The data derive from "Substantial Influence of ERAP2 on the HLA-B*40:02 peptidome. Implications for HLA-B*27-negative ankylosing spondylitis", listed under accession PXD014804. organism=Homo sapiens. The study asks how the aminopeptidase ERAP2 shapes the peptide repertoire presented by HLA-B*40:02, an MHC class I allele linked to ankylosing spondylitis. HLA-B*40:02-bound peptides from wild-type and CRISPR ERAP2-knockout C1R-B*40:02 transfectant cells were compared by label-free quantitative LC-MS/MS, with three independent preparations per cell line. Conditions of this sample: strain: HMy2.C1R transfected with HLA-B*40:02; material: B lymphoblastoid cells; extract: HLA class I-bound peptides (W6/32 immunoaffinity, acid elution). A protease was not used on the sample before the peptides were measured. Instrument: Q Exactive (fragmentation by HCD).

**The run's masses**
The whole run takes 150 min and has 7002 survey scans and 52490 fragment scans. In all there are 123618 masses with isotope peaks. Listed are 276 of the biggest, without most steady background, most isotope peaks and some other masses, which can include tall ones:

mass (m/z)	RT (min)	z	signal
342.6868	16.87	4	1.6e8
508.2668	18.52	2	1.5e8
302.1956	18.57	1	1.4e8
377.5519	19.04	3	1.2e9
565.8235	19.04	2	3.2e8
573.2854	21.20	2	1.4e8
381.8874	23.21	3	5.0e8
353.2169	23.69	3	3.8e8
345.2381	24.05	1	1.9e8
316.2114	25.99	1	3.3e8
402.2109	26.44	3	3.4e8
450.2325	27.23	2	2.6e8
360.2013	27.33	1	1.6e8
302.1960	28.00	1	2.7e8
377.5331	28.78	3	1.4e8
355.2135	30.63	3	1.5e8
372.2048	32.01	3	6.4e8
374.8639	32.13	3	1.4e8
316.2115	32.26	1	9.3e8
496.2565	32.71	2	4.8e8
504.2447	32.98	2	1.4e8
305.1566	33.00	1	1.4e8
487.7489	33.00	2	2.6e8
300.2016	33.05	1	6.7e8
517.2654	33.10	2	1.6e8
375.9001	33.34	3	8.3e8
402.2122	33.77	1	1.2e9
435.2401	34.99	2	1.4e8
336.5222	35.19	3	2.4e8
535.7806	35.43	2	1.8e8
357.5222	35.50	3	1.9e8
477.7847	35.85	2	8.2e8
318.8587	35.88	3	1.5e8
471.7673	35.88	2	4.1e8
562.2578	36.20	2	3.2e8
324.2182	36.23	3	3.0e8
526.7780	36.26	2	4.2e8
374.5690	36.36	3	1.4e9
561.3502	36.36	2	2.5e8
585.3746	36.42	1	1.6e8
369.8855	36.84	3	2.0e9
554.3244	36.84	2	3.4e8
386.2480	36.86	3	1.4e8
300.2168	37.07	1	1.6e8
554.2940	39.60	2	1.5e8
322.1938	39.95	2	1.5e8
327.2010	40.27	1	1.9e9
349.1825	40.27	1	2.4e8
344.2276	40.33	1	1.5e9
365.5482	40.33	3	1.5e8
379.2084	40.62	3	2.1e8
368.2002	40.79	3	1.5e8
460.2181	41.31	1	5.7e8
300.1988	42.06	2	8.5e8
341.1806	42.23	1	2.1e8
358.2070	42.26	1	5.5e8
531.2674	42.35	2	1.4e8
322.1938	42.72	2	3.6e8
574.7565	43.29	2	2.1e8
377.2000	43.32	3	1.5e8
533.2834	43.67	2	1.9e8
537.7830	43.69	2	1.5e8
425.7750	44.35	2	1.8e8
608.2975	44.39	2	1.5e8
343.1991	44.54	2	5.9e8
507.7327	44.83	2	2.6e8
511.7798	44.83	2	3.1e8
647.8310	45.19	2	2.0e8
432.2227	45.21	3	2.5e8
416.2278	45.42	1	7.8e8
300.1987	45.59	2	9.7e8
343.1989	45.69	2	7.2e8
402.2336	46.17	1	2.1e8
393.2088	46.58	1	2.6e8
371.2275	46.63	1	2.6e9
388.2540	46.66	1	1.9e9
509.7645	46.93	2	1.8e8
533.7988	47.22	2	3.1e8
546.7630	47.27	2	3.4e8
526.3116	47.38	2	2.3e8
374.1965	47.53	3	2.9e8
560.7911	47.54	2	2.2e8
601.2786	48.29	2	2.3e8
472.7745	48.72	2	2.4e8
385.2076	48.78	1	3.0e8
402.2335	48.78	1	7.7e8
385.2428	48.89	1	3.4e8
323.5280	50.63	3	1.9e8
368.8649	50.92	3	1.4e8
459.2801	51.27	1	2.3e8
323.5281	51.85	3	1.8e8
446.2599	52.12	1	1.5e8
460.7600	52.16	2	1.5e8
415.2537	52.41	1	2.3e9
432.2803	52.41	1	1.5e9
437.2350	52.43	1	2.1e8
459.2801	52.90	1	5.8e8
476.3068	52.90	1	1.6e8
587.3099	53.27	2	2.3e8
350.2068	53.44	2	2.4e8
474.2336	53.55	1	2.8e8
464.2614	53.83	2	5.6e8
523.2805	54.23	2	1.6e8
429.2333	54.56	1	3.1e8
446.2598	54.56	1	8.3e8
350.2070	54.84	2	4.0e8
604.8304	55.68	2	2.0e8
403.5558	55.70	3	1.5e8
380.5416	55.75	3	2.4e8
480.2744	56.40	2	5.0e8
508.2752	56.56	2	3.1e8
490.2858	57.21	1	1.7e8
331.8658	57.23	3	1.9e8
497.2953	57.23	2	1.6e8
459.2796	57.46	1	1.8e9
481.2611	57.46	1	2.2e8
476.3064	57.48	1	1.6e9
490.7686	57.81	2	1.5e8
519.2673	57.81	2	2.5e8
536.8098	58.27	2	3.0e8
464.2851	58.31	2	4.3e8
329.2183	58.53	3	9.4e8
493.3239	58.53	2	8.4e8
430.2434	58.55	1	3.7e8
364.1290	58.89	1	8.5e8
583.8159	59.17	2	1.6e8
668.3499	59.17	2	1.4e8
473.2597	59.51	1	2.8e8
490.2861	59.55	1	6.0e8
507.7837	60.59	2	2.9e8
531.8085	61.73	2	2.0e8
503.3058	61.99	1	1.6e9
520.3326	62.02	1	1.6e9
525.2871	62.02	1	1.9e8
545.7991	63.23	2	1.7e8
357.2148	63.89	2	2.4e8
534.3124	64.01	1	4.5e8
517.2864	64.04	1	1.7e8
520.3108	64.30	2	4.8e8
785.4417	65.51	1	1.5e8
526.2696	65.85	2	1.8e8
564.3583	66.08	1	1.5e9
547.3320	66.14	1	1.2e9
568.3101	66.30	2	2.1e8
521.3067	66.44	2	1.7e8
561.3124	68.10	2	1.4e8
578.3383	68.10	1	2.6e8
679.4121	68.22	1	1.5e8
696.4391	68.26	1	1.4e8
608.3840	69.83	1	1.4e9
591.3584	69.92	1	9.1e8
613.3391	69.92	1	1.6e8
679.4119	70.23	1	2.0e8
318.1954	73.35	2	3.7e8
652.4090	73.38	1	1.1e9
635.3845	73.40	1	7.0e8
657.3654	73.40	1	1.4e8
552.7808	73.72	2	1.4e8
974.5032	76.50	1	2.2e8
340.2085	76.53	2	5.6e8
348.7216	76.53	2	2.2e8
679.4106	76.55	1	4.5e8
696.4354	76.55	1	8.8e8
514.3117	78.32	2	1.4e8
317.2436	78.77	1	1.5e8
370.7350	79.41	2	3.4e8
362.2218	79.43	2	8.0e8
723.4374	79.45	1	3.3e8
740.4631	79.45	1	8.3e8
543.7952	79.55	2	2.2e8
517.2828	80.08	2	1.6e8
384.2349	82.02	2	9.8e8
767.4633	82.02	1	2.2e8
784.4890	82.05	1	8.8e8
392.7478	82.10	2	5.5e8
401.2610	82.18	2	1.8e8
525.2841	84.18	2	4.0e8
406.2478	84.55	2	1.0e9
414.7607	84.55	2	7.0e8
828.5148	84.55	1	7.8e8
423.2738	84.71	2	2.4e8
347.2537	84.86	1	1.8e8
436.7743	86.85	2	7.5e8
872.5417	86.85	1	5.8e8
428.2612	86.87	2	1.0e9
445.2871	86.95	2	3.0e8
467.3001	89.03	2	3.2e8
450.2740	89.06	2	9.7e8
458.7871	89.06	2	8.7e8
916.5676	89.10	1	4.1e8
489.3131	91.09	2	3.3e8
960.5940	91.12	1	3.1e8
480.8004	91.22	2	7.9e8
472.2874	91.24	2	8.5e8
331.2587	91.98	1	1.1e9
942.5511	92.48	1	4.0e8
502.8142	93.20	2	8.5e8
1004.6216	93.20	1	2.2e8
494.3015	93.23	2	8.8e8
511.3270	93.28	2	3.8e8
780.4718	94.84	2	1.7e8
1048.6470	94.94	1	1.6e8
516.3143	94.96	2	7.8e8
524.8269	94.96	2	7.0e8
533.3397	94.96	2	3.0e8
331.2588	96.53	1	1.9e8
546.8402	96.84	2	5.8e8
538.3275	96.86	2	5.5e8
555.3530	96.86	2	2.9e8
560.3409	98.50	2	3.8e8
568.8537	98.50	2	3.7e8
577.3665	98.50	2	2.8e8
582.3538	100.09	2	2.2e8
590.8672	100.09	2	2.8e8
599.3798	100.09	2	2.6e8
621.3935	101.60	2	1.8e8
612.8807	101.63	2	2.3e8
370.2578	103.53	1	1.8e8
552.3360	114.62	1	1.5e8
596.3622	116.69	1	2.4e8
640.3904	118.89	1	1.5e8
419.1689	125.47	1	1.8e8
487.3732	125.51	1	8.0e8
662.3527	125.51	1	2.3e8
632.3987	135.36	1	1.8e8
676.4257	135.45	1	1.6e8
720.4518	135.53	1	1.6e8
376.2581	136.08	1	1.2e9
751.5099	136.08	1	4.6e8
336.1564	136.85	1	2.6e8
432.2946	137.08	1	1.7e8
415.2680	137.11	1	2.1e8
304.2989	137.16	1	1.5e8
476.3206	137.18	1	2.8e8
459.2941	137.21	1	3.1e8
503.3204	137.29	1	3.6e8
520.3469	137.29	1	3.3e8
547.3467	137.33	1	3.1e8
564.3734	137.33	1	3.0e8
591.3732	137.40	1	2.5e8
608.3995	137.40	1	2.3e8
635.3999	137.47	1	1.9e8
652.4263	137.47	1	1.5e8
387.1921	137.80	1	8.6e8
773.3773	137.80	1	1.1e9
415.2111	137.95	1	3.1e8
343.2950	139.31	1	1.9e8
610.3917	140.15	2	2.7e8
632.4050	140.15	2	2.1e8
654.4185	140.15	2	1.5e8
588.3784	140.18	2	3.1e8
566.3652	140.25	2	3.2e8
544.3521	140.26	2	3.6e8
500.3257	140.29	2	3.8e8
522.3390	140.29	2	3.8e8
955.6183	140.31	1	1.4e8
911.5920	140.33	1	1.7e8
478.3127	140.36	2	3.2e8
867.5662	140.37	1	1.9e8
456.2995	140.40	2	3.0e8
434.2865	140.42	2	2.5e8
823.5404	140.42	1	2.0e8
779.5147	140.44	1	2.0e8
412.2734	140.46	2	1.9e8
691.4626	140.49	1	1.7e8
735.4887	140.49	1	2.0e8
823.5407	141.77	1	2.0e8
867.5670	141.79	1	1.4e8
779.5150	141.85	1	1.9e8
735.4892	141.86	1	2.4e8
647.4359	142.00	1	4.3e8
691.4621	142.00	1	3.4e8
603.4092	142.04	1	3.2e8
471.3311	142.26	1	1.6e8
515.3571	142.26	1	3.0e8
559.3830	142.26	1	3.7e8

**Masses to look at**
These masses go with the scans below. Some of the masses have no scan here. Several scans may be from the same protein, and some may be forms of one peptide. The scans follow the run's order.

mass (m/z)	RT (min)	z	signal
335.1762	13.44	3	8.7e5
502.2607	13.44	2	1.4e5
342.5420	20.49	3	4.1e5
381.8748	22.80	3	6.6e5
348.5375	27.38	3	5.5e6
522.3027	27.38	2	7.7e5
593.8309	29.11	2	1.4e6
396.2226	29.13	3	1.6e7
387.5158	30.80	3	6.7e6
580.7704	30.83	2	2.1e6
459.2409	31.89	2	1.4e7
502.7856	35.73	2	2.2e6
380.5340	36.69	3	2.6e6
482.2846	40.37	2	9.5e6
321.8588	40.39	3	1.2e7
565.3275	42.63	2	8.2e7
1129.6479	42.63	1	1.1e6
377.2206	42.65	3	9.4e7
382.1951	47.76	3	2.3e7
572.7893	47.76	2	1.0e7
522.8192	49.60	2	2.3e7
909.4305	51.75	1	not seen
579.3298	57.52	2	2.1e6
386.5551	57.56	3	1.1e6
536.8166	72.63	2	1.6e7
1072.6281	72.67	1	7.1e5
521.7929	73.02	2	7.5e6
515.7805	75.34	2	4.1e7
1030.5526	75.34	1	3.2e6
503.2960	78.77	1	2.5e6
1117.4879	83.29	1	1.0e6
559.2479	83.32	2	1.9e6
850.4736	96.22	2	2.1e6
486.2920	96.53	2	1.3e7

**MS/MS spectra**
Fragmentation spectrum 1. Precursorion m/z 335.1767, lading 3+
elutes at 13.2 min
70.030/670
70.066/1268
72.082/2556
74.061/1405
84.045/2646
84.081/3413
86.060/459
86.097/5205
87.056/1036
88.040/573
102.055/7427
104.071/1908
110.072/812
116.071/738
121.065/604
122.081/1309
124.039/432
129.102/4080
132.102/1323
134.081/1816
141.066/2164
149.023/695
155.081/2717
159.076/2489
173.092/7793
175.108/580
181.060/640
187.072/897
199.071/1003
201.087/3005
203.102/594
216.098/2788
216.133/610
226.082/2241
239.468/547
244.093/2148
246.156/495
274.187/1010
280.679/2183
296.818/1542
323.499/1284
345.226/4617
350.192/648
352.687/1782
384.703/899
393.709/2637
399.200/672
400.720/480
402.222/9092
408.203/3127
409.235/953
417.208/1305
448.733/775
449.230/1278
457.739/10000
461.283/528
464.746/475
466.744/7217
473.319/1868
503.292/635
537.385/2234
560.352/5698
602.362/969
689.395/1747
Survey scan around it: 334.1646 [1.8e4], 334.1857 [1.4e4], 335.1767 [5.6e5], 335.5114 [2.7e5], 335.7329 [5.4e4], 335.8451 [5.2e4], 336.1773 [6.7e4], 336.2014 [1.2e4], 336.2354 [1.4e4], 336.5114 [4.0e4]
Sequences that fit:
1. AENESKARV, probability 99%
From: Splicing factor 3B subunit 5 (SF3B5, Q9BWJ5)
Labelled peaks:
- 72.082: imm. V
- 84.045: imm. E-H2O
- 84.081: imm. K-NH3
- 87.056: imm. N
- 102.055: imm. E
- 173.092: a2
- 201.087: b2
- 216.098: int. EN-CO
- 216.133: int. SK
- 226.082: int. EN-H2O
- 244.093: int. EN
- 274.187: y2
- 280.679: y5^2
- 345.226: y3
- 393.709: y7-NH3^2
- 402.222: y7^2
- 457.739: y8-H2O^2
- 466.744: y8^2
- 473.319: y4
- 560.352: y5
- 689.395: y6

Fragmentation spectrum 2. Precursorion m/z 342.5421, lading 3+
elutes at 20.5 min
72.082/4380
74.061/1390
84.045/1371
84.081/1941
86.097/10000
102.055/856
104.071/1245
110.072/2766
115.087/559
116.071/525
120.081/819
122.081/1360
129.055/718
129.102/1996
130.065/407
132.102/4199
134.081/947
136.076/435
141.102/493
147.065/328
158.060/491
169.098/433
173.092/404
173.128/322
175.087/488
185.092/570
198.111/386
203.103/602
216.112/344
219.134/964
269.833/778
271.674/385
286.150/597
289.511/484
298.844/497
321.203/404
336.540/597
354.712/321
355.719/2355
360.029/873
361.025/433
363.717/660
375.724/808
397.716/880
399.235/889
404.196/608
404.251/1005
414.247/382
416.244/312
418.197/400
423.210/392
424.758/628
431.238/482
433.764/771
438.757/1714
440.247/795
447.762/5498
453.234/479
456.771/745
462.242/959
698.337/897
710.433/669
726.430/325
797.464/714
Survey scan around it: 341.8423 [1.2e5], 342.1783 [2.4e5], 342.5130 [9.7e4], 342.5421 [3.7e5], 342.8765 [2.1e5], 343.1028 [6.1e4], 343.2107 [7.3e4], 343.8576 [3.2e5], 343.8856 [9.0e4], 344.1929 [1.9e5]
Sequences that fit:
1. KERKPAPVT, probability 75%
2. something else, probability 25%
From: Spermatogenesis-associated protein 31C1 (SPATA31C1, P0DKV0) (or a close relative), if the peptide is right
Labelled peaks:
- 72.082: imm. V
- 74.061: imm. T
- 84.045: imm. E-H2O
- 84.081: imm. K-NH3
- 102.055: y1-H2O
- 219.134: y2
- 271.674: b4^2
- 336.540: parent-H2O^3
- 355.719: b6^2
- 404.251: b7^2
- 414.247: b3
- 710.433: b6

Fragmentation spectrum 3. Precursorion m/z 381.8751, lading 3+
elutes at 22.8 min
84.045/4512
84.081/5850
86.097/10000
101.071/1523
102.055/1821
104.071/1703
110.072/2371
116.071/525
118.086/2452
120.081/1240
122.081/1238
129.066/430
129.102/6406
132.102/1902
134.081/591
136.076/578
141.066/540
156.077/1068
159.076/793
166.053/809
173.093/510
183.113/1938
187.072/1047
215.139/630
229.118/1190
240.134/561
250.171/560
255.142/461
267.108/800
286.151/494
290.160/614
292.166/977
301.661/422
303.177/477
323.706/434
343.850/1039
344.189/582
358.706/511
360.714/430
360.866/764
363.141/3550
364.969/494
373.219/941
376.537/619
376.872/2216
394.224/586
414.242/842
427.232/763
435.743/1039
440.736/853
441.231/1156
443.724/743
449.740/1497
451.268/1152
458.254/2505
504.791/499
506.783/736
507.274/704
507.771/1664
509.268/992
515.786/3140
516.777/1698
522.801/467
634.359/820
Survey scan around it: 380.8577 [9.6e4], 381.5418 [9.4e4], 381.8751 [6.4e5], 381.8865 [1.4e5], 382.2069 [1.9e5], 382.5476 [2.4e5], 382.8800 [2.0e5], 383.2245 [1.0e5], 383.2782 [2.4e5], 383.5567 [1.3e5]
Sequences that fit: no reliable match

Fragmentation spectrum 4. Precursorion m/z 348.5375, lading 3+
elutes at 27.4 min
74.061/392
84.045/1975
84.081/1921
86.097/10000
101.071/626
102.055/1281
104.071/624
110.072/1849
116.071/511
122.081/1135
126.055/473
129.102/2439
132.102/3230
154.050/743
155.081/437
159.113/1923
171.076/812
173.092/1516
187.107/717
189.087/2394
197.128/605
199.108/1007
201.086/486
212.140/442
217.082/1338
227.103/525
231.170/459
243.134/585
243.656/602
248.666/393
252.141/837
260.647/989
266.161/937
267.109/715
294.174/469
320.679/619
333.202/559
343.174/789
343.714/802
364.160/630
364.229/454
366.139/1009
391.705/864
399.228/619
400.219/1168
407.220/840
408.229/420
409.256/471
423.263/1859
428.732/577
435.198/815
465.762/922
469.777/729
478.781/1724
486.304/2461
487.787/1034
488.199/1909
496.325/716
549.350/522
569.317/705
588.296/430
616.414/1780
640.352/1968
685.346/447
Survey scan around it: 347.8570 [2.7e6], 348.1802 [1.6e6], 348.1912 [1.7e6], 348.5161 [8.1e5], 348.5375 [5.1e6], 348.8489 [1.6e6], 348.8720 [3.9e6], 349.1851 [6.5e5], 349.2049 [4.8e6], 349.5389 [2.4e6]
Sequences that fit:
1. PEHAIHKVL, probability 99%
From: DNA replication licensing factor MCM5 (MCM5, P33992)
Labelled peaks:
- 84.045: imm. E-H2O
- 84.081: imm. K-NH3
- 86.097: imm. L/I
- 102.055: imm. E
- 110.072: imm. H
- 132.102: y1
- 199.108: a2
- 227.103: b2
- 231.170: y2
- 248.666: y4^2
- 343.174: b6^2
- 364.160: b3
- 407.220: b7^2
- 409.256: y7^2
- 435.198: b4
- 496.325: y4
- 685.346: b6

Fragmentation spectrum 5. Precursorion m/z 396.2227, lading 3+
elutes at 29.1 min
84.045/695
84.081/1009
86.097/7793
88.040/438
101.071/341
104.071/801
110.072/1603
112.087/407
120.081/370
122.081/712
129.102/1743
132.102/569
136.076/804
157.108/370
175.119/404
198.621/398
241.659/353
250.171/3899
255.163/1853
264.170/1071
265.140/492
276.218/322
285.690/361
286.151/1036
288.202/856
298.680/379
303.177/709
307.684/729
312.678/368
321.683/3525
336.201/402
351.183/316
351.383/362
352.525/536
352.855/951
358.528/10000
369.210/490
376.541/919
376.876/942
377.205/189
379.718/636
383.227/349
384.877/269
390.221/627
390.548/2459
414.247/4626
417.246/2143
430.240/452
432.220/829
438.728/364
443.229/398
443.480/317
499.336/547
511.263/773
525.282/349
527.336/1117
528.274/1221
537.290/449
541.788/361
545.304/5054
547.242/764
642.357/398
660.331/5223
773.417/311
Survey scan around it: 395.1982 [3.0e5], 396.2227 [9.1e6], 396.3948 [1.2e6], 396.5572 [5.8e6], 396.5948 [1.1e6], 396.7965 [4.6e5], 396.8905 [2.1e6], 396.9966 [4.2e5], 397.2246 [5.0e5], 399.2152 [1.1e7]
Sequences that fit:
1. REKIDQERL, probability 99%
From: Coiled-coil domain-containing protein 9 (CCDC9, Q9Y3X0)
Labelled peaks:
- 84.045: imm. E-H2O
- 84.081: imm. K-NH3
- 86.097: imm. L/I
- 88.040: imm. D
- 101.071: imm. Q
- 112.087: imm. R-NH3
- 132.102: y1
- 198.621: b3-H2O^2
- 255.163: b4-H2O^2
- 264.170: b4^2
- 286.151: b2
- 288.202: y2
- 312.678: b5-H2O^2
- 321.683: b5^2
- 390.221: parent-H2O^3
- 390.548: parent-NH3^3
- 414.247: b3
- 417.246: y3
- 499.336: a4
- 527.336: b4
- 545.304: y4
- 642.357: b5
- 660.331: y5
- 773.417: y6

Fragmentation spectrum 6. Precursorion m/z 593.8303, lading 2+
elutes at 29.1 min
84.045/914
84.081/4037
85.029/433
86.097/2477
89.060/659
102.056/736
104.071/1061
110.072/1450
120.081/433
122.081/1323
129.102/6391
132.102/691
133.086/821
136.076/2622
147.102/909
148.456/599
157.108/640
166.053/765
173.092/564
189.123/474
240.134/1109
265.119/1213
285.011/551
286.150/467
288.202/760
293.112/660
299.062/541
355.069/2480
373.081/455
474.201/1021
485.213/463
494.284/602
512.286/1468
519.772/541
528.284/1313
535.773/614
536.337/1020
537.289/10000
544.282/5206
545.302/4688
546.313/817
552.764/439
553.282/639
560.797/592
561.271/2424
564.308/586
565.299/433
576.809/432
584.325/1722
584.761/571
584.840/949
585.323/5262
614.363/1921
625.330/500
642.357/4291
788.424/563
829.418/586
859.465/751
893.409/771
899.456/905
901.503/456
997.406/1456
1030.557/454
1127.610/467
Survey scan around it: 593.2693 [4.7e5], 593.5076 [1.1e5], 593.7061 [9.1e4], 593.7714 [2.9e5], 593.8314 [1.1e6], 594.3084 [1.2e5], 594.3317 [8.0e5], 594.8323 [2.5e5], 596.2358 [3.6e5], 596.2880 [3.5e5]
Same neutral mass as scan 5, at another charge and at about the same time. Shared peaks include that scan's b2, b5, y1, y2 and y4.
Sequences that fit:
1. REKIDQERL, probability 98%
From: Coiled-coil domain-containing protein 9 (CCDC9, Q9Y3X0)
Labelled peaks:
- 84.045: imm. E-H2O
- 84.081: imm. K-NH3
- 86.097: imm. L/I
- 102.056: imm. E
- 132.102: y1
- 286.150: b2
- 288.202: y2
- 519.772: b8-NH3^2
- 528.284: b8^2
- 545.302: y4
- 585.323: parent-NH3^2
- 614.363: a5
- 625.330: b5-NH3
- 642.357: b5
- 899.456: b7
- 901.503: y7
- 1030.557: y8

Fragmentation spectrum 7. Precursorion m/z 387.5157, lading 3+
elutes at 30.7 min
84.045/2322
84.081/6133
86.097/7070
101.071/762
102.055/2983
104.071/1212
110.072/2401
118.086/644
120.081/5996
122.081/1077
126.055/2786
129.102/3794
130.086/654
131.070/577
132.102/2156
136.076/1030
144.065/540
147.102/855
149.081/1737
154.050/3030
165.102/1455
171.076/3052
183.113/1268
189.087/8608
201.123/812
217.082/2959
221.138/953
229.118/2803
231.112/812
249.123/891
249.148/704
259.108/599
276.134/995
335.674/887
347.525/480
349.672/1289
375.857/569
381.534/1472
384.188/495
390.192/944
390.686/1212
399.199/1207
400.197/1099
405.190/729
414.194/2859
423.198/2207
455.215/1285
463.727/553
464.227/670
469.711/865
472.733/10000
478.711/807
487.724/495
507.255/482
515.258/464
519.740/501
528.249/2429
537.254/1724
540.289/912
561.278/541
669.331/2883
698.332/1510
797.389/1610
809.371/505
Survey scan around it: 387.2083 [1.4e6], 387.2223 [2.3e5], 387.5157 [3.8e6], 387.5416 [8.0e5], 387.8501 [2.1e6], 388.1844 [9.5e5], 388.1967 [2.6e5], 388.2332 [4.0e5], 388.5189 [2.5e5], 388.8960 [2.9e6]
Sequences that fit:
1. SEFQERHEV, probability 99%
From: Mitochondrial disaggregase (CLPB, Q9H078)
Labelled peaks:
- 84.045: imm. E-H2O
- 101.071: imm. Q
- 102.055: imm. E
- 110.072: imm. H
- 118.086: y1
- 120.081: imm. F
- 189.087: a2
- 217.082: b2
- 229.118: y2-H2O
- 276.134: int. FQ
- 384.188: y3
- 390.192: y6-H2O^2
- 390.686: y6-NH3^2
- 399.199: y6^2
- 463.727: y7-H2O^2
- 472.733: y7^2
- 528.249: y8-H2O^2
- 537.254: y8^2
- 540.289: y4
- 561.278: int. FQER
- 669.331: y5
- 797.389: y6

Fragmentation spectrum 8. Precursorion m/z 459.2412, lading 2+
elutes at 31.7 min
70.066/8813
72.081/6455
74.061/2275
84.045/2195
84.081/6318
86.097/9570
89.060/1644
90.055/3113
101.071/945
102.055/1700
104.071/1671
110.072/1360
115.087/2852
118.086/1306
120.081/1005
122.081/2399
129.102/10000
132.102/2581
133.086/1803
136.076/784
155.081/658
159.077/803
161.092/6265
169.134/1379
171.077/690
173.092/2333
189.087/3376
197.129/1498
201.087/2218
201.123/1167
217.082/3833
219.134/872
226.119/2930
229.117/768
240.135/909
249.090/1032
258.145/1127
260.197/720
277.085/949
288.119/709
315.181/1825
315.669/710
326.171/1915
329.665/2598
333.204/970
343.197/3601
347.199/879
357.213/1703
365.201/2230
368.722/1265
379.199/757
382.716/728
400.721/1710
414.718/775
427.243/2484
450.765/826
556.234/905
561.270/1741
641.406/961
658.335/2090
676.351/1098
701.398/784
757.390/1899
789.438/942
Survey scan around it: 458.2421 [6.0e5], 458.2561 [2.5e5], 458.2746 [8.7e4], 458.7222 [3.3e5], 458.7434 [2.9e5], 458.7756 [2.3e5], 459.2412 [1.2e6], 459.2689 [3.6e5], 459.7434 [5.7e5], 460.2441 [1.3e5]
Sequences that fit: unknown

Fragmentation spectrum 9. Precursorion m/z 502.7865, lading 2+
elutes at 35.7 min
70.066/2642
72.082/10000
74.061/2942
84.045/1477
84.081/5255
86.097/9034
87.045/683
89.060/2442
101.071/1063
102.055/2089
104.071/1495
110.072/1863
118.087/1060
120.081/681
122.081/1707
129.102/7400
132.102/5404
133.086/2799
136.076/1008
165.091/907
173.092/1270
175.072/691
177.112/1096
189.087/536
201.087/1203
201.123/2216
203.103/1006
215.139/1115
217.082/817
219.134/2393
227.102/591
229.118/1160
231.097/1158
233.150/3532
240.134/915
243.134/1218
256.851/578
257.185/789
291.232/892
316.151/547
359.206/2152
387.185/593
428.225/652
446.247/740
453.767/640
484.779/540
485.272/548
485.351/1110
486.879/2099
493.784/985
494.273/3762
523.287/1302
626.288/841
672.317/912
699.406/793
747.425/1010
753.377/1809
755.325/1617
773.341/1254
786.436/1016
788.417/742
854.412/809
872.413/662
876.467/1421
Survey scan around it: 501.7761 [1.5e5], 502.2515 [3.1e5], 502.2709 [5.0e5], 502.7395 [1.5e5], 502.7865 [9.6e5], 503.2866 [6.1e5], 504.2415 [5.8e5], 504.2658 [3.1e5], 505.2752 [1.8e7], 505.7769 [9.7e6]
Sequences that fit:
1. KEEKALSSL, probability 98%
From: Cell cycle progression protein 1 (CCPG1, Q9ULG6)
Labelled peaks:
- 84.045: imm. E-H2O
- 84.081: imm. K-NH3
- 86.097: imm. L/I
- 102.055: imm. E
- 132.102: y1
- 201.123: y2-H2O
- 219.134: y2
- 240.134: b2-H2O
- 387.185: b3
- 493.784: parent-H2O^2
- 494.273: parent-NH3^2
- 699.406: b6
- 747.425: y7
- 786.436: b7
- 876.467: y8

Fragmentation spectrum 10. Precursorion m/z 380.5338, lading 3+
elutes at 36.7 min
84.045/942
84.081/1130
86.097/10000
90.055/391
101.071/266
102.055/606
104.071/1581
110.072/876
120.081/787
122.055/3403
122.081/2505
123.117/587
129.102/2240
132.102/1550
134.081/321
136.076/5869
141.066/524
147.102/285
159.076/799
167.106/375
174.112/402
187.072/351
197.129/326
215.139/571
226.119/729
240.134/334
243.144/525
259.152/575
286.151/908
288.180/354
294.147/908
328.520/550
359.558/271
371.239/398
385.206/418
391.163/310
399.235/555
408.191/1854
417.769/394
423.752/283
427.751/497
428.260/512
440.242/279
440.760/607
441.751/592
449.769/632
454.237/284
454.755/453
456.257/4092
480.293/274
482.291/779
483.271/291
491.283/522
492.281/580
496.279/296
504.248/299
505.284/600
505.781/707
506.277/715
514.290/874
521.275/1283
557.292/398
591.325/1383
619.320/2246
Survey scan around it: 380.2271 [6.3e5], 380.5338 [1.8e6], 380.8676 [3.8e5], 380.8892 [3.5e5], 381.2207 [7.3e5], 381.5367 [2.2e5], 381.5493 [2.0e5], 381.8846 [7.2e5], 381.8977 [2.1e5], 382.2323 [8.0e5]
Sequences that fit:
1. RELGYLNKM[Oxidation], probability 99%
From: TRAF-interacting protein with FHA domain-containing protein A (TIFA, Q96CG3)
Labelled peaks:
- 84.045: imm. E-H2O
- 84.081: imm. K-NH3
- 86.097: imm. L/I
- 102.055: imm. E
- 136.076: imm. Y
- 243.144: int. NK
- 286.151: b2
- 294.147: y2
- 371.239: a3
- 391.163: y3-NH3
- 399.235: b3
- 408.191: y3
- 428.260: a4
- 456.257: b4
- 504.248: y4-NH3
- 521.275: y4
- 591.325: a5
- 619.320: b5

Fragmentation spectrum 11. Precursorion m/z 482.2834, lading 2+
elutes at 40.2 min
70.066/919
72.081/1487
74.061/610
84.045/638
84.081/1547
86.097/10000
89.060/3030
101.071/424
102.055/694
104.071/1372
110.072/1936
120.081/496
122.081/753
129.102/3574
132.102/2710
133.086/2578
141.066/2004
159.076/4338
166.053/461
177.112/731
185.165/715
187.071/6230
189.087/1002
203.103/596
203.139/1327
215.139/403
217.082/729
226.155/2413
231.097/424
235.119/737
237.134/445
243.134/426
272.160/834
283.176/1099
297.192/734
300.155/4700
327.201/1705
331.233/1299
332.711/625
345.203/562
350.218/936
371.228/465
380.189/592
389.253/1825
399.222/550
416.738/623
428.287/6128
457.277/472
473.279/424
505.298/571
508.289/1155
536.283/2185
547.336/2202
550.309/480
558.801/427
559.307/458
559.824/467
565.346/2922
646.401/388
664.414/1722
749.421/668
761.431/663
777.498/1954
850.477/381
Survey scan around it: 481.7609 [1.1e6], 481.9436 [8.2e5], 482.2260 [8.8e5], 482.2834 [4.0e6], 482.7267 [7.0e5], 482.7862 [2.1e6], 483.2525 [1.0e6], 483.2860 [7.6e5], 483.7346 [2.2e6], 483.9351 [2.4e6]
Sequences that fit:
1. GELVHPKAL, probability 99%
From: Heterochromatin protein 1-binding protein 3 (HP1BP3, Q5SSJ5)
Labelled peaks:
- 70.066: imm. P
- 72.081: imm. V
- 84.045: imm. E-H2O
- 84.081: imm. K-NH3
- 86.097: imm. L/I
- 102.055: imm. E
- 110.072: imm. H
- 132.102: y1
- 159.076: a2
- 187.071: b2
- 203.139: y2
- 215.139: int. EL-CO
- 226.155: int. PK
- 235.119: int. HP
- 237.134: int. VH
- 243.134: int. EL
- 272.160: a3
- 283.176: y5^2
- 297.192: int. PKA
- 300.155: b3
- 331.233: y3
- 332.711: y6^2
- 350.218: int. LVH
- 371.228: a4
- 389.253: y7^2
- 399.222: b4
- 416.738: b8^2
- 428.287: y4
- 473.279: parent-H2O^2
- 508.289: a5
- 536.283: b5
- 565.346: y5
- 664.414: y6
- 761.431: b7
- 777.498: y7

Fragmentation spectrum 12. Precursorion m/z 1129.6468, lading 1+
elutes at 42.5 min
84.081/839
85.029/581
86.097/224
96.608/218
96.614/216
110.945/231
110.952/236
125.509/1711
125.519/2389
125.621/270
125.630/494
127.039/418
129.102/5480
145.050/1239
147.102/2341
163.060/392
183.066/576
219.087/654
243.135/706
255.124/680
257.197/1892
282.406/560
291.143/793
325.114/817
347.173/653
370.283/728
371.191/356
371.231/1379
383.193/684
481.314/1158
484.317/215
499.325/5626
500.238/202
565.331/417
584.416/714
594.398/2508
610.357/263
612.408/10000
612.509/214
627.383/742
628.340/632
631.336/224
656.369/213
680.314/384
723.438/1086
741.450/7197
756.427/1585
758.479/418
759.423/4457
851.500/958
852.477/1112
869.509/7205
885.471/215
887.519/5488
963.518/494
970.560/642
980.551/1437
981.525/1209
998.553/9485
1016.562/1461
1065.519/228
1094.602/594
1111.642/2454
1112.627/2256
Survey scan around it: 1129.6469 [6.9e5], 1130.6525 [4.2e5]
Sequences that fit:
1. LEKKIEQEL, probability 99%
From: Charged multivesicular body protein 4b (CHMP4B, Q9H444)
Labelled peaks:
- 84.081: imm. K-NH3
- 86.097: imm. L/I
- 243.135: b2
- 257.197: int. KK
- 370.283: int. KKI
- 371.191: y3-H2O
- 371.231: b3
- 481.314: b4-H2O
- 499.325: b4
- 500.238: y4-H2O
- 584.416: a5
- 594.398: b5-H2O
- 612.408: b5
- 631.336: y5
- 723.438: b6-H2O
- 741.450: b6
- 759.423: y6
- 851.500: b7-H2O
- 852.477: b7-NH3
- 869.509: b7
- 887.519: y7
- 970.560: a8
- 981.525: b8-NH3
- 998.553: b8
- 1016.562: y8
- 1111.642: parent-H2O
- 1112.627: parent-NH3

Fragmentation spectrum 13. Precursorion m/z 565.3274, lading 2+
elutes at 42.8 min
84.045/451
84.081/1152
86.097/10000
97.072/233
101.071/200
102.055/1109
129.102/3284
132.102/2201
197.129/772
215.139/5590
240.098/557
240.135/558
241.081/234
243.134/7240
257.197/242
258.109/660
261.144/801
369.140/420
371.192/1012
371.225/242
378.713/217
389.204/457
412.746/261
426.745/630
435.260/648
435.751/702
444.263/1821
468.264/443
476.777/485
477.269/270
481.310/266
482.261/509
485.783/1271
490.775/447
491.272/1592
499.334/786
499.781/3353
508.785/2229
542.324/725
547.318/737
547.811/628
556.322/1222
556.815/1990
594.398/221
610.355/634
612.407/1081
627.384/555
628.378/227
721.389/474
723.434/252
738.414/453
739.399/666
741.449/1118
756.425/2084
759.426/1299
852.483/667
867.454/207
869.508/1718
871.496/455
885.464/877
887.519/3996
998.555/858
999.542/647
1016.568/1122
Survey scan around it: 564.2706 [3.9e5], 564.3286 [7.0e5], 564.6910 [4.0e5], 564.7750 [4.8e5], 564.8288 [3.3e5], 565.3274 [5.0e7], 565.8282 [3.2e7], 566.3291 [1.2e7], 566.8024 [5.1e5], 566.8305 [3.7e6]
The same neutral mass as scan 12, in a different charge state and at about the same time. Shared peaks include that scan's b3, b5, b6, b7, b8, y6, y7 and y8.
Sequences that fit:
1. LEKKIEQEL, probability 99%
From: Charged multivesicular body protein 4b (CHMP4B, Q9H444)
Labelled peaks:
- 84.045: imm. E-H2O
- 84.081: imm. K-NH3
- 86.097: imm. L/I
- 101.071: imm. Q
- 102.055: imm. E
- 132.102: y1
- 215.139: a2
- 240.098: int. EQ-H2O
- 243.134: b2
- 257.197: int. KK
- 258.109: int. EQ
- 261.144: y2
- 371.192: y3-H2O
- 371.225: b3
- 389.204: y3
- 426.745: b7-NH3^2
- 435.260: b7^2
- 435.751: y7-NH3^2
- 444.263: y7^2
- 481.310: b4-H2O
- 490.775: b8-H2O^2
- 491.272: b8-NH3^2
- 499.781: b8^2
- 508.785: y8^2
- 556.322: parent-H2O^2
- 556.815: parent-NH3^2
- 594.398: b5-H2O
- 612.407: b5
- 723.434: b6-H2O
- 741.449: b6
- 759.426: y6
- 852.483: b7-NH3
- 869.508: b7
- 887.519: y7
- 998.555: b8
- 999.542: y8-NH3
- 1016.568: y8

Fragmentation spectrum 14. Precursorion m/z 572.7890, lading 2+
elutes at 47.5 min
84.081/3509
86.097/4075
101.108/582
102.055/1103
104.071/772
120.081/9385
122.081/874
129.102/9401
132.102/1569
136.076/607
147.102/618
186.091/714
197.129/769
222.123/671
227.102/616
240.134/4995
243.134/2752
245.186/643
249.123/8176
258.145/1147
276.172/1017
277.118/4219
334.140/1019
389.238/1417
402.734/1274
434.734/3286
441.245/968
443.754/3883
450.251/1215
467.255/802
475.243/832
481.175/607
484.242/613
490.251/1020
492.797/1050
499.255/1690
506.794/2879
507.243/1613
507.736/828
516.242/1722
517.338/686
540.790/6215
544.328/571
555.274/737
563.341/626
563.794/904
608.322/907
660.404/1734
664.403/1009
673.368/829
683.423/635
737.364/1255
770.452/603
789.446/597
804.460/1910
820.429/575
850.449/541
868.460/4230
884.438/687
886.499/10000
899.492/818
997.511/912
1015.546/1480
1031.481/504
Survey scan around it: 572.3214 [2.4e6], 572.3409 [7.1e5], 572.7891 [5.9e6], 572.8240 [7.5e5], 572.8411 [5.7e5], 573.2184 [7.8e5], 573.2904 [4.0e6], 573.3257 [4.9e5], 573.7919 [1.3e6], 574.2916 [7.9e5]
Sequences that fit:
1. FEGM[Oxidation]FKKEL, probability 99%
From: ER membrane protein complex subunit 3 (EMC3, Q9P0I2)
Labelled peaks:
- 84.081: imm. K-NH3
- 86.097: imm. L/I
- 101.108: imm. K
- 102.055: imm. E
- 120.081: imm. F
- 132.102: y1
- 240.134: int. KE-H2O
- 243.134: y2-H2O
- 249.123: a2
- 258.145: int. KE
- 276.172: int. FK
- 277.118: b2
- 334.140: b3
- 389.238: y3
- 402.734: y7-CH4SO^2
- 434.734: y7^2
- 467.255: y8-CH4SO^2
- 481.175: b4
- 490.251: y8-H2O^2
- 499.255: y8^2
- 507.243: b8^2
- 517.338: y4
- 540.790: parent-CH4SO^2
- 664.403: y5
- 804.460: y7-CH4SO
- 850.449: y7-H2O
- 868.460: y7
- 884.438: b7
- 997.511: y8

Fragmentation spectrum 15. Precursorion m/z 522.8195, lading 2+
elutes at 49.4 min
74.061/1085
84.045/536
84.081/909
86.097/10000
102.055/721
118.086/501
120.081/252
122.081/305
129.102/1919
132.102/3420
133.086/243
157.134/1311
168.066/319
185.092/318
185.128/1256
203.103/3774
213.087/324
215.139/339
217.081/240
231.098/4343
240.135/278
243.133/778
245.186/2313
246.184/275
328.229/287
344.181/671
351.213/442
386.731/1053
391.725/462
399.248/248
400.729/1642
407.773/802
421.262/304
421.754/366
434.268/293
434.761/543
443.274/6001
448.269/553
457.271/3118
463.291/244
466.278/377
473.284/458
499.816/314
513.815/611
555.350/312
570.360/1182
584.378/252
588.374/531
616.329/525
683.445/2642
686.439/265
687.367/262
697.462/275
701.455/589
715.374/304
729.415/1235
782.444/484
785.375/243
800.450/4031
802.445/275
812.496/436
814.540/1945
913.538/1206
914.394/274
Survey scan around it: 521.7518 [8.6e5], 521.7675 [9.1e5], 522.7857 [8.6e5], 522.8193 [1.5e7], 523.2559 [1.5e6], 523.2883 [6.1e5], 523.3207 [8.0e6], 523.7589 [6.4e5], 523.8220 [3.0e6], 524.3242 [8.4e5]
Sequences that fit:
1. TEKKEIAIL, probability 99%
From: Cell cycle progression protein 1 (CCPG1, Q9ULG6)
Labelled peaks:
- 74.061: a1
- 84.045: imm. E-H2O
- 84.081: imm. K-NH3
- 86.097: imm. L/I
- 102.055: imm. E
- 132.102: y1
- 157.134: int. IA-CO
- 185.128: int. IA
- 203.103: a2
- 213.087: b2-H2O
- 215.139: int. EI-CO
- 231.098: b2
- 243.133: int. EI
- 245.186: y2
- 391.725: b7-H2O^2
- 400.729: b7^2
- 407.773: y7^2
- 448.269: b8-H2O^2
- 457.271: b8^2
- 463.291: y8-H2O^2
- 513.815: parent-H2O^2
- 616.329: b5
- 686.439: y6
- 729.415: b6
- 782.444: b7-H2O
- 800.450: b7
- 814.540: y7
- 913.538: b8

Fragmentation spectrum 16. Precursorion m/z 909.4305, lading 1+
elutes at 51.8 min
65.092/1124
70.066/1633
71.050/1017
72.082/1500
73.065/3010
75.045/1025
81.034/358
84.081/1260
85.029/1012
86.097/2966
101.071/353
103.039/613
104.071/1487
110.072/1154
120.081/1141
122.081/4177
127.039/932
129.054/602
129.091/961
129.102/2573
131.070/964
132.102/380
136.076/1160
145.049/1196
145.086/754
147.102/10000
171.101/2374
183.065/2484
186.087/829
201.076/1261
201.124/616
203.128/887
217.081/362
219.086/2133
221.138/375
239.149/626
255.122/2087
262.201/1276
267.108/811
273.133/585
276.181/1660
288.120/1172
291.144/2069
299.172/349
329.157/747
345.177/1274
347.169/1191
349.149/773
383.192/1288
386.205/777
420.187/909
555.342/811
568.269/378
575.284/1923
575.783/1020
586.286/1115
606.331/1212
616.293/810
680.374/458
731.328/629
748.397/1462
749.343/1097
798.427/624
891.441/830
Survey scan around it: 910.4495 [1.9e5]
Sequences that fit:
1. AESLGQYAA, probability 90%
From: N-alpha-acetyltransferase 25, NatB auxiliary subunit (NAA25, Q14CX7)
Labelled peaks:
- 86.097: imm. L/I
- 101.071: imm. Q
- 136.076: imm. Y
- 288.120: b3
- 383.192: b4-H2O
- 568.269: b6-H2O
- 586.286: b6
- 731.328: b7-H2O
- 749.343: b7

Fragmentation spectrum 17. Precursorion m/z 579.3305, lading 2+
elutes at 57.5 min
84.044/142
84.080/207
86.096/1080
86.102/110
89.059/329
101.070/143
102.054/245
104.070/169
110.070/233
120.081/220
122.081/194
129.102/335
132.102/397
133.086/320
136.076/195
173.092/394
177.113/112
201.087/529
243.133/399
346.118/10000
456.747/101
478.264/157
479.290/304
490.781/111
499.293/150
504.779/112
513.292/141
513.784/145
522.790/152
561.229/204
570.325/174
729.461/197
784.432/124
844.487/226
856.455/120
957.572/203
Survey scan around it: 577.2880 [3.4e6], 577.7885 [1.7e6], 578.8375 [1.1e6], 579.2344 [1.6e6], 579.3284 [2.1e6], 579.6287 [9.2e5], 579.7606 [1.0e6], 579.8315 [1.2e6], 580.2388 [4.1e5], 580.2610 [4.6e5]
Sequences that fit:
1. AELDKRIEAL, probability 99%
From: Coiled-coil domain-containing protein 9 (CCDC9, Q9Y3X0)
Labelled peaks:
- 84.044: imm. E-H2O
- 84.080: imm. K-NH3
- 86.096: imm. L/I
- 102.054: imm. E
- 132.102: y1
- 173.092: a2
- 201.087: b2
- 478.264: b8^2
- 479.290: y8^2
- 504.779: b9-H2O^2
- 513.784: b9^2
- 570.325: parent-H2O^2
- 729.461: y6
- 844.487: y7
- 957.572: y8

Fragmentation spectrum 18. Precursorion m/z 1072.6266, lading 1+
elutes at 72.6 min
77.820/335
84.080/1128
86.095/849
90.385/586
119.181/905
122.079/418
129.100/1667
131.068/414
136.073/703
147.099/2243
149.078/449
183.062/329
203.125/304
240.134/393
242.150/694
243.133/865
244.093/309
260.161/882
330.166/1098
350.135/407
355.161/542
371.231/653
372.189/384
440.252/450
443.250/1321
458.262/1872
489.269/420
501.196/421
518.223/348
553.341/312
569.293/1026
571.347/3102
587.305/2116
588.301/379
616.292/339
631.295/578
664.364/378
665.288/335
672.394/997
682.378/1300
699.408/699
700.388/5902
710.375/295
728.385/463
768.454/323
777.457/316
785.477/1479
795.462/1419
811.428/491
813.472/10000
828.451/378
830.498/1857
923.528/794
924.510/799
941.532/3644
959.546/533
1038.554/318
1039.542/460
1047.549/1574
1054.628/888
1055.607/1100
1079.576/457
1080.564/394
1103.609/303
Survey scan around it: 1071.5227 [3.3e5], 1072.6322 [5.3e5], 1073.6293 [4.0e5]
Sequences that fit:
1. LEKSELIQL, probability 99%
From: Exocyst complex component 7 (EXOC7, Q9UPT5)
Labelled peaks:
- 84.080: imm. K-NH3
- 86.095: imm. L/I
- 242.150: y2-H2O
- 243.133: b2
- 260.161: y2
- 330.166: int. SEL
- 371.231: b3
- 440.252: b4-H2O
- 443.250: int. SELI
- 458.262: b4
- 569.293: b5-H2O
- 587.305: b5
- 672.394: a6
- 682.378: b6-H2O
- 700.388: b6
- 785.477: a7
- 795.462: b7-H2O
- 813.472: b7
- 830.498: y7
- 923.528: b8-H2O
- 924.510: b8-NH3
- 941.532: b8
- 959.546: y8
- 1055.607: parent-NH3

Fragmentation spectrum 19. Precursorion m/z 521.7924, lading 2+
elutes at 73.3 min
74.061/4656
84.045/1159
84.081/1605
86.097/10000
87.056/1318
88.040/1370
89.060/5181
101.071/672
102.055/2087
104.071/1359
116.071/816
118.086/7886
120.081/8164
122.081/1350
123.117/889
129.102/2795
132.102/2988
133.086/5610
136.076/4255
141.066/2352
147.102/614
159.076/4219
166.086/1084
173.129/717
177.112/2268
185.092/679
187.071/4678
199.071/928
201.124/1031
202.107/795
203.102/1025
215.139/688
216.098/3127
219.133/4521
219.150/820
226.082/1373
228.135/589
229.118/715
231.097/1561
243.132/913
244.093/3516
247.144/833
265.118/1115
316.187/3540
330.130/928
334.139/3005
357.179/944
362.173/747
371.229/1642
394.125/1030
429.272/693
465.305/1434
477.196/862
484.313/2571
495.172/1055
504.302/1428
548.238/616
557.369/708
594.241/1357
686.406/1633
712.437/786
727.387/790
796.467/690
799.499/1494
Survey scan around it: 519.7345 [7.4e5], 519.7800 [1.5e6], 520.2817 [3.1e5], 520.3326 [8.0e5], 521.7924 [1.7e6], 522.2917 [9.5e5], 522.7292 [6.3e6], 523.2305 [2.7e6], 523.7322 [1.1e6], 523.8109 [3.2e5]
Sequences that fit:
1. NELEKLPSL, probability 99%
From: Tubulin-specific chaperone E (TBCE, Q15813)
Labelled peaks:
- 84.045: imm. E-H2O
- 84.081: imm. K-NH3
- 86.097: imm. L/I
- 87.056: a1
- 102.055: imm. E
- 132.102: y1
- 201.124: y2-H2O
- 216.098: a2
- 219.133: y2
- 226.082: b2-H2O
- 244.093: b2
- 316.187: y3
- 357.179: b3
- 371.229: int. LEK
- 429.272: y4
- 484.313: int. LEKL
- 557.369: y5
- 686.406: y6
- 727.387: b6
- 799.499: y7

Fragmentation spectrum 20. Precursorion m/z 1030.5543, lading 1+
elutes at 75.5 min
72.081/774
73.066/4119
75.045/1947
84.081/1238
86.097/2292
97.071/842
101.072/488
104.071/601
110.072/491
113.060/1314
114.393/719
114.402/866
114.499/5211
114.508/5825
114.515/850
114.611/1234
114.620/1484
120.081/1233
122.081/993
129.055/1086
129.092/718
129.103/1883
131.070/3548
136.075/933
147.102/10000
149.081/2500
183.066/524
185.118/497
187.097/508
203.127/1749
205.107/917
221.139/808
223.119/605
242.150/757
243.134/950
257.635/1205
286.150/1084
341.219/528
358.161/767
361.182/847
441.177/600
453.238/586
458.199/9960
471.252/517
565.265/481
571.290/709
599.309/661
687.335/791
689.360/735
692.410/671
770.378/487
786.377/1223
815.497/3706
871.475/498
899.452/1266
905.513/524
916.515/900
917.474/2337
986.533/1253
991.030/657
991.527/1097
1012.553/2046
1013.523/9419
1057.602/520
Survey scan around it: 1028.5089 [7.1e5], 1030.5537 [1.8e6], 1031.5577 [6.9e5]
Sequences that fit:
1. REGDLTNLL, probability 95%
From: Fanconi anemia group I protein (FANCI, Q9NVI1)
Labelled peaks:
- 86.097: imm. L/I
- 286.150: b2
- 341.219: y3-H2O
- 441.177: b4-NH3
- 458.199: b4
- 571.290: b5
- 786.377: b7
- 899.452: b8
- 1012.553: parent-H2O
- 1013.523: parent-NH3

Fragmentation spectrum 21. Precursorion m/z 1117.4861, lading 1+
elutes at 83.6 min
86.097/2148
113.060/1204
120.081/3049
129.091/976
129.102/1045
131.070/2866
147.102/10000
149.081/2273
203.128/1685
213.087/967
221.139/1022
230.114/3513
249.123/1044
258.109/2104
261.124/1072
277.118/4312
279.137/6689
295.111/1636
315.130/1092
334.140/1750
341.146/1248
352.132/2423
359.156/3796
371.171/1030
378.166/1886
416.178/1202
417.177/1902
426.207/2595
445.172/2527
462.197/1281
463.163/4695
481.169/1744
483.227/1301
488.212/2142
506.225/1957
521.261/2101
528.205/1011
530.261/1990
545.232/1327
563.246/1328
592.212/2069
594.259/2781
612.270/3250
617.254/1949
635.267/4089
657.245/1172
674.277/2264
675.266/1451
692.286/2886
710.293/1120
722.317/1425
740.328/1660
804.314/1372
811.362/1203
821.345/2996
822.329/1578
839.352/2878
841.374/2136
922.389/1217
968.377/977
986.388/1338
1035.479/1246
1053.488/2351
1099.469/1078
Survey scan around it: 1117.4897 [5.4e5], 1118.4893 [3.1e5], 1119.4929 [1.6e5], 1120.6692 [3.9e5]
Sequences that fit:
1. FETQEGFM[Oxidation]L, probability 99%
From: Serine/threonine-protein kinase pim-2 (PIM2, Q9P1W9)
Labelled peaks:
- 86.097: imm. L/I
- 120.081: imm. F
- 230.114: int. TQ
- 249.123: a2
- 258.109: int. QE
- 261.124: y2-H2O
- 277.118: b2
- 279.137: y2
- 295.111: int. FM[Oxidation]
- 315.130: int. QEG
- 334.140: int. EGF
- 341.146: int. ETQ-H2O
- 352.132: int. GFM[Oxidation]
- 359.156: int. ETQ
- 378.166: b3
- 416.178: int. TQEG
- 426.207: y3
- 462.197: int. QEGF
- 483.227: y4
- 488.212: b4-H2O
- 506.225: b4
- 594.259: y5-H2O
- 612.270: y5
- 617.254: b5-H2O
- 635.267: b5
- 674.277: b6-H2O
- 675.266: b6-NH3
- 692.286: b6
- 722.317: y6-H2O
- 740.328: y6
- 811.362: a7
- 821.345: b7-H2O
- 822.329: b7-NH3
- 839.352: b7
- 841.374: y7
- 922.389: b8-CH4SO
- 968.377: b8-H2O
- 986.388: b8
- 1053.488: parent-CH4SO
- 1099.469: parent-H2O

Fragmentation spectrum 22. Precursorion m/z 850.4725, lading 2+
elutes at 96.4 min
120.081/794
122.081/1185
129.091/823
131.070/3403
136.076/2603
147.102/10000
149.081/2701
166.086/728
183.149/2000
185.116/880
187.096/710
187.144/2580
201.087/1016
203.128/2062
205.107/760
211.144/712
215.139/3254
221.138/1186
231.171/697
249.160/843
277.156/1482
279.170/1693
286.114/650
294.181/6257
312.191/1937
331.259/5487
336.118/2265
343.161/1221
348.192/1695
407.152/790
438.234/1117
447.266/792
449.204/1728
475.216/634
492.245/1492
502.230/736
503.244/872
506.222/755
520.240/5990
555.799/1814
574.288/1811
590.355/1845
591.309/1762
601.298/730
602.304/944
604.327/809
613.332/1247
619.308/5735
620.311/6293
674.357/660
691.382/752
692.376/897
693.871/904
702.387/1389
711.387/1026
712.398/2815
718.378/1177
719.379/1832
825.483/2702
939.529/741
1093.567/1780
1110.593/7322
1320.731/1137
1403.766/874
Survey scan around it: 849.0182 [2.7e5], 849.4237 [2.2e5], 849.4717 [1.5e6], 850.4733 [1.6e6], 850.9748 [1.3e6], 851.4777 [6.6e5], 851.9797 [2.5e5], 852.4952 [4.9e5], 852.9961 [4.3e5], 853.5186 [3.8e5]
Sequences that fit: no confident match

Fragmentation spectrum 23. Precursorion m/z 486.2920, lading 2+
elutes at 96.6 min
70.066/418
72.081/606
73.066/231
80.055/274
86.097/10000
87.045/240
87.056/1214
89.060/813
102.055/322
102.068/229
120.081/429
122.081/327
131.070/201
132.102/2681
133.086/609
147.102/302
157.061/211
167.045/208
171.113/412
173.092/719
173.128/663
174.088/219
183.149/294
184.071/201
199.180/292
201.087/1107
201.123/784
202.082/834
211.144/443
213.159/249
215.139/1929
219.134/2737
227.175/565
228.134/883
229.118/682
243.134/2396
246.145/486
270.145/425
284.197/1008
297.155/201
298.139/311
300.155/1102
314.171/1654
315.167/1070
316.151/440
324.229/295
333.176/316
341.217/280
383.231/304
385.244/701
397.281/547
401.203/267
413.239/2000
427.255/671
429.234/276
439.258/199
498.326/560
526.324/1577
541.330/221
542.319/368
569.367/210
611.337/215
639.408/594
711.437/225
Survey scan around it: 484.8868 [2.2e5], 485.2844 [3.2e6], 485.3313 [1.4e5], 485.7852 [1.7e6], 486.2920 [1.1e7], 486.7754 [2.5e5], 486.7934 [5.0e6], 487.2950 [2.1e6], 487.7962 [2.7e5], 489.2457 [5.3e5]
Sequences that fit:
1. IEAVLLNSL, probability 80%
2. AEVLILNSI, probability 15%
From: G1/S-specific cyclin-D2 (CCND2, P30279), if the peptide is right
Labelled peaks under the best match:
- 72.081: imm. V
- 86.097: imm. L/I
- 87.056: imm. N
- 102.055: imm. E
- 132.102: y1
- 171.113: int. AV
- 173.092: int. EA-CO
- 174.088: int. NS-CO
- 184.071: int. NS-H2O
- 199.180: int. LL-CO
- 201.087: int. EA
- 201.123: y2-H2O
- 202.082: int. NS
- 213.159: int. VL
- 215.139: a2
- 219.134: y2
- 227.175: int. LL
- 228.134: int. LN
- 243.134: b2
- 284.197: int. AVL
- 300.155: int. EAV
- 314.171: b3
- 315.167: y3-H2O
- 316.151: y3-NH3
- 333.176: y3
- 341.217: int. LLN
- 385.244: a4
- 397.281: int. AVLL
- 413.239: b4
- 429.234: y4-NH3
- 498.326: a5
- 526.324: b5
- 541.330: y5-H2O
- 542.319: y5-NH3
- 639.408: b6
- 711.437: y7-H2O

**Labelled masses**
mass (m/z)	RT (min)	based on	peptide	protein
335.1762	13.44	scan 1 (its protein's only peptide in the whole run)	AENESKARV	SF3B5 (rests on one peptide)
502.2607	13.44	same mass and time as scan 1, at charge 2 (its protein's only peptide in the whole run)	AENESKARV	SF3B5 (rests on one peptide)
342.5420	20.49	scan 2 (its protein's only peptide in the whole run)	KERKPAPVT (uncertain)	SPATA31C1 (or a close relative), if the peptide is right (rests on one peptide)
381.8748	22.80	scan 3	unassigned	-
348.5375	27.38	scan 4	PEHAIHKVL	MCM5
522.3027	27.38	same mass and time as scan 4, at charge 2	PEHAIHKVL	MCM5
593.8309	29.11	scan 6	REKIDQERL	CCDC9
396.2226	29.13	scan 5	REKIDQERL	CCDC9
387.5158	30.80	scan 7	SEFQERHEV	CLPB
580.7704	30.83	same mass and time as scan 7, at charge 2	SEFQERHEV	CLPB
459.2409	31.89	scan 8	unassigned	-
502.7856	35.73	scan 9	KEEKALSSL	CCPG1
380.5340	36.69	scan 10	RELGYLNKM[Oxidation]	TIFA
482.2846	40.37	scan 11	GELVHPKAL	HP1BP3
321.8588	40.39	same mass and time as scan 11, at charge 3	GELVHPKAL	HP1BP3
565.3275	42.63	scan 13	LEKKIEQEL	CHMP4B
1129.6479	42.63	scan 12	LEKKIEQEL	CHMP4B
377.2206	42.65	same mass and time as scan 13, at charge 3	LEKKIEQEL	CHMP4B
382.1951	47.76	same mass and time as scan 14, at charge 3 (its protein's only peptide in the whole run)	FEGM[Oxidation]FKKEL	EMC3 (rests on one peptide)
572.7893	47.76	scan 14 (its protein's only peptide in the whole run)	FEGM[Oxidation]FKKEL	EMC3 (rests on one peptide)
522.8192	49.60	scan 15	TEKKEIAIL	CCPG1
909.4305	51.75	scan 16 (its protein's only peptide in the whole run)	AESLGQYAA	NAA25 (rests on one peptide)
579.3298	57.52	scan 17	AELDKRIEAL	CCDC9
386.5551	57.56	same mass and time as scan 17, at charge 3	AELDKRIEAL	CCDC9
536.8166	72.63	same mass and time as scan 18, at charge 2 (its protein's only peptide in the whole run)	LEKSELIQL	EXOC7 (rests on one peptide)
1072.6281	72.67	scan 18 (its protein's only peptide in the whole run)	LEKSELIQL	EXOC7 (rests on one peptide)
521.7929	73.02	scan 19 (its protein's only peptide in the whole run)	NELEKLPSL	TBCE (rests on one peptide)
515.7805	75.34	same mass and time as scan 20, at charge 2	REGDLTNLL	FANCI
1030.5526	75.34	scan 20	REGDLTNLL	FANCI
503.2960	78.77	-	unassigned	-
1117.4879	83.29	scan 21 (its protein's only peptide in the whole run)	FETQEGFM[Oxidation]L	PIM2 (rests on one peptide)
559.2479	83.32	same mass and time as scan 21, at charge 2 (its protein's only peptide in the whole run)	FETQEGFM[Oxidation]L	PIM2 (rests on one peptide)
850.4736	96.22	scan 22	unassigned	-
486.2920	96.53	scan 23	IEAVLLNSL (uncertain)	CCND2, if the peptide is right

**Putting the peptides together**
- Scans 5, 6 and 17: 2 peptides of Coiled-coil domain-containing protein 9 (CCDC9, Q9Y3X0). These scans cover residues 15-24 and 271-279 of its 531 residues.
- Scans 9 and 15: 2 peptides of Cell cycle progression protein 1 (CCPG1, Q9ULG6). These scans cover residues 316-324 and 419-427 of its 757 residues.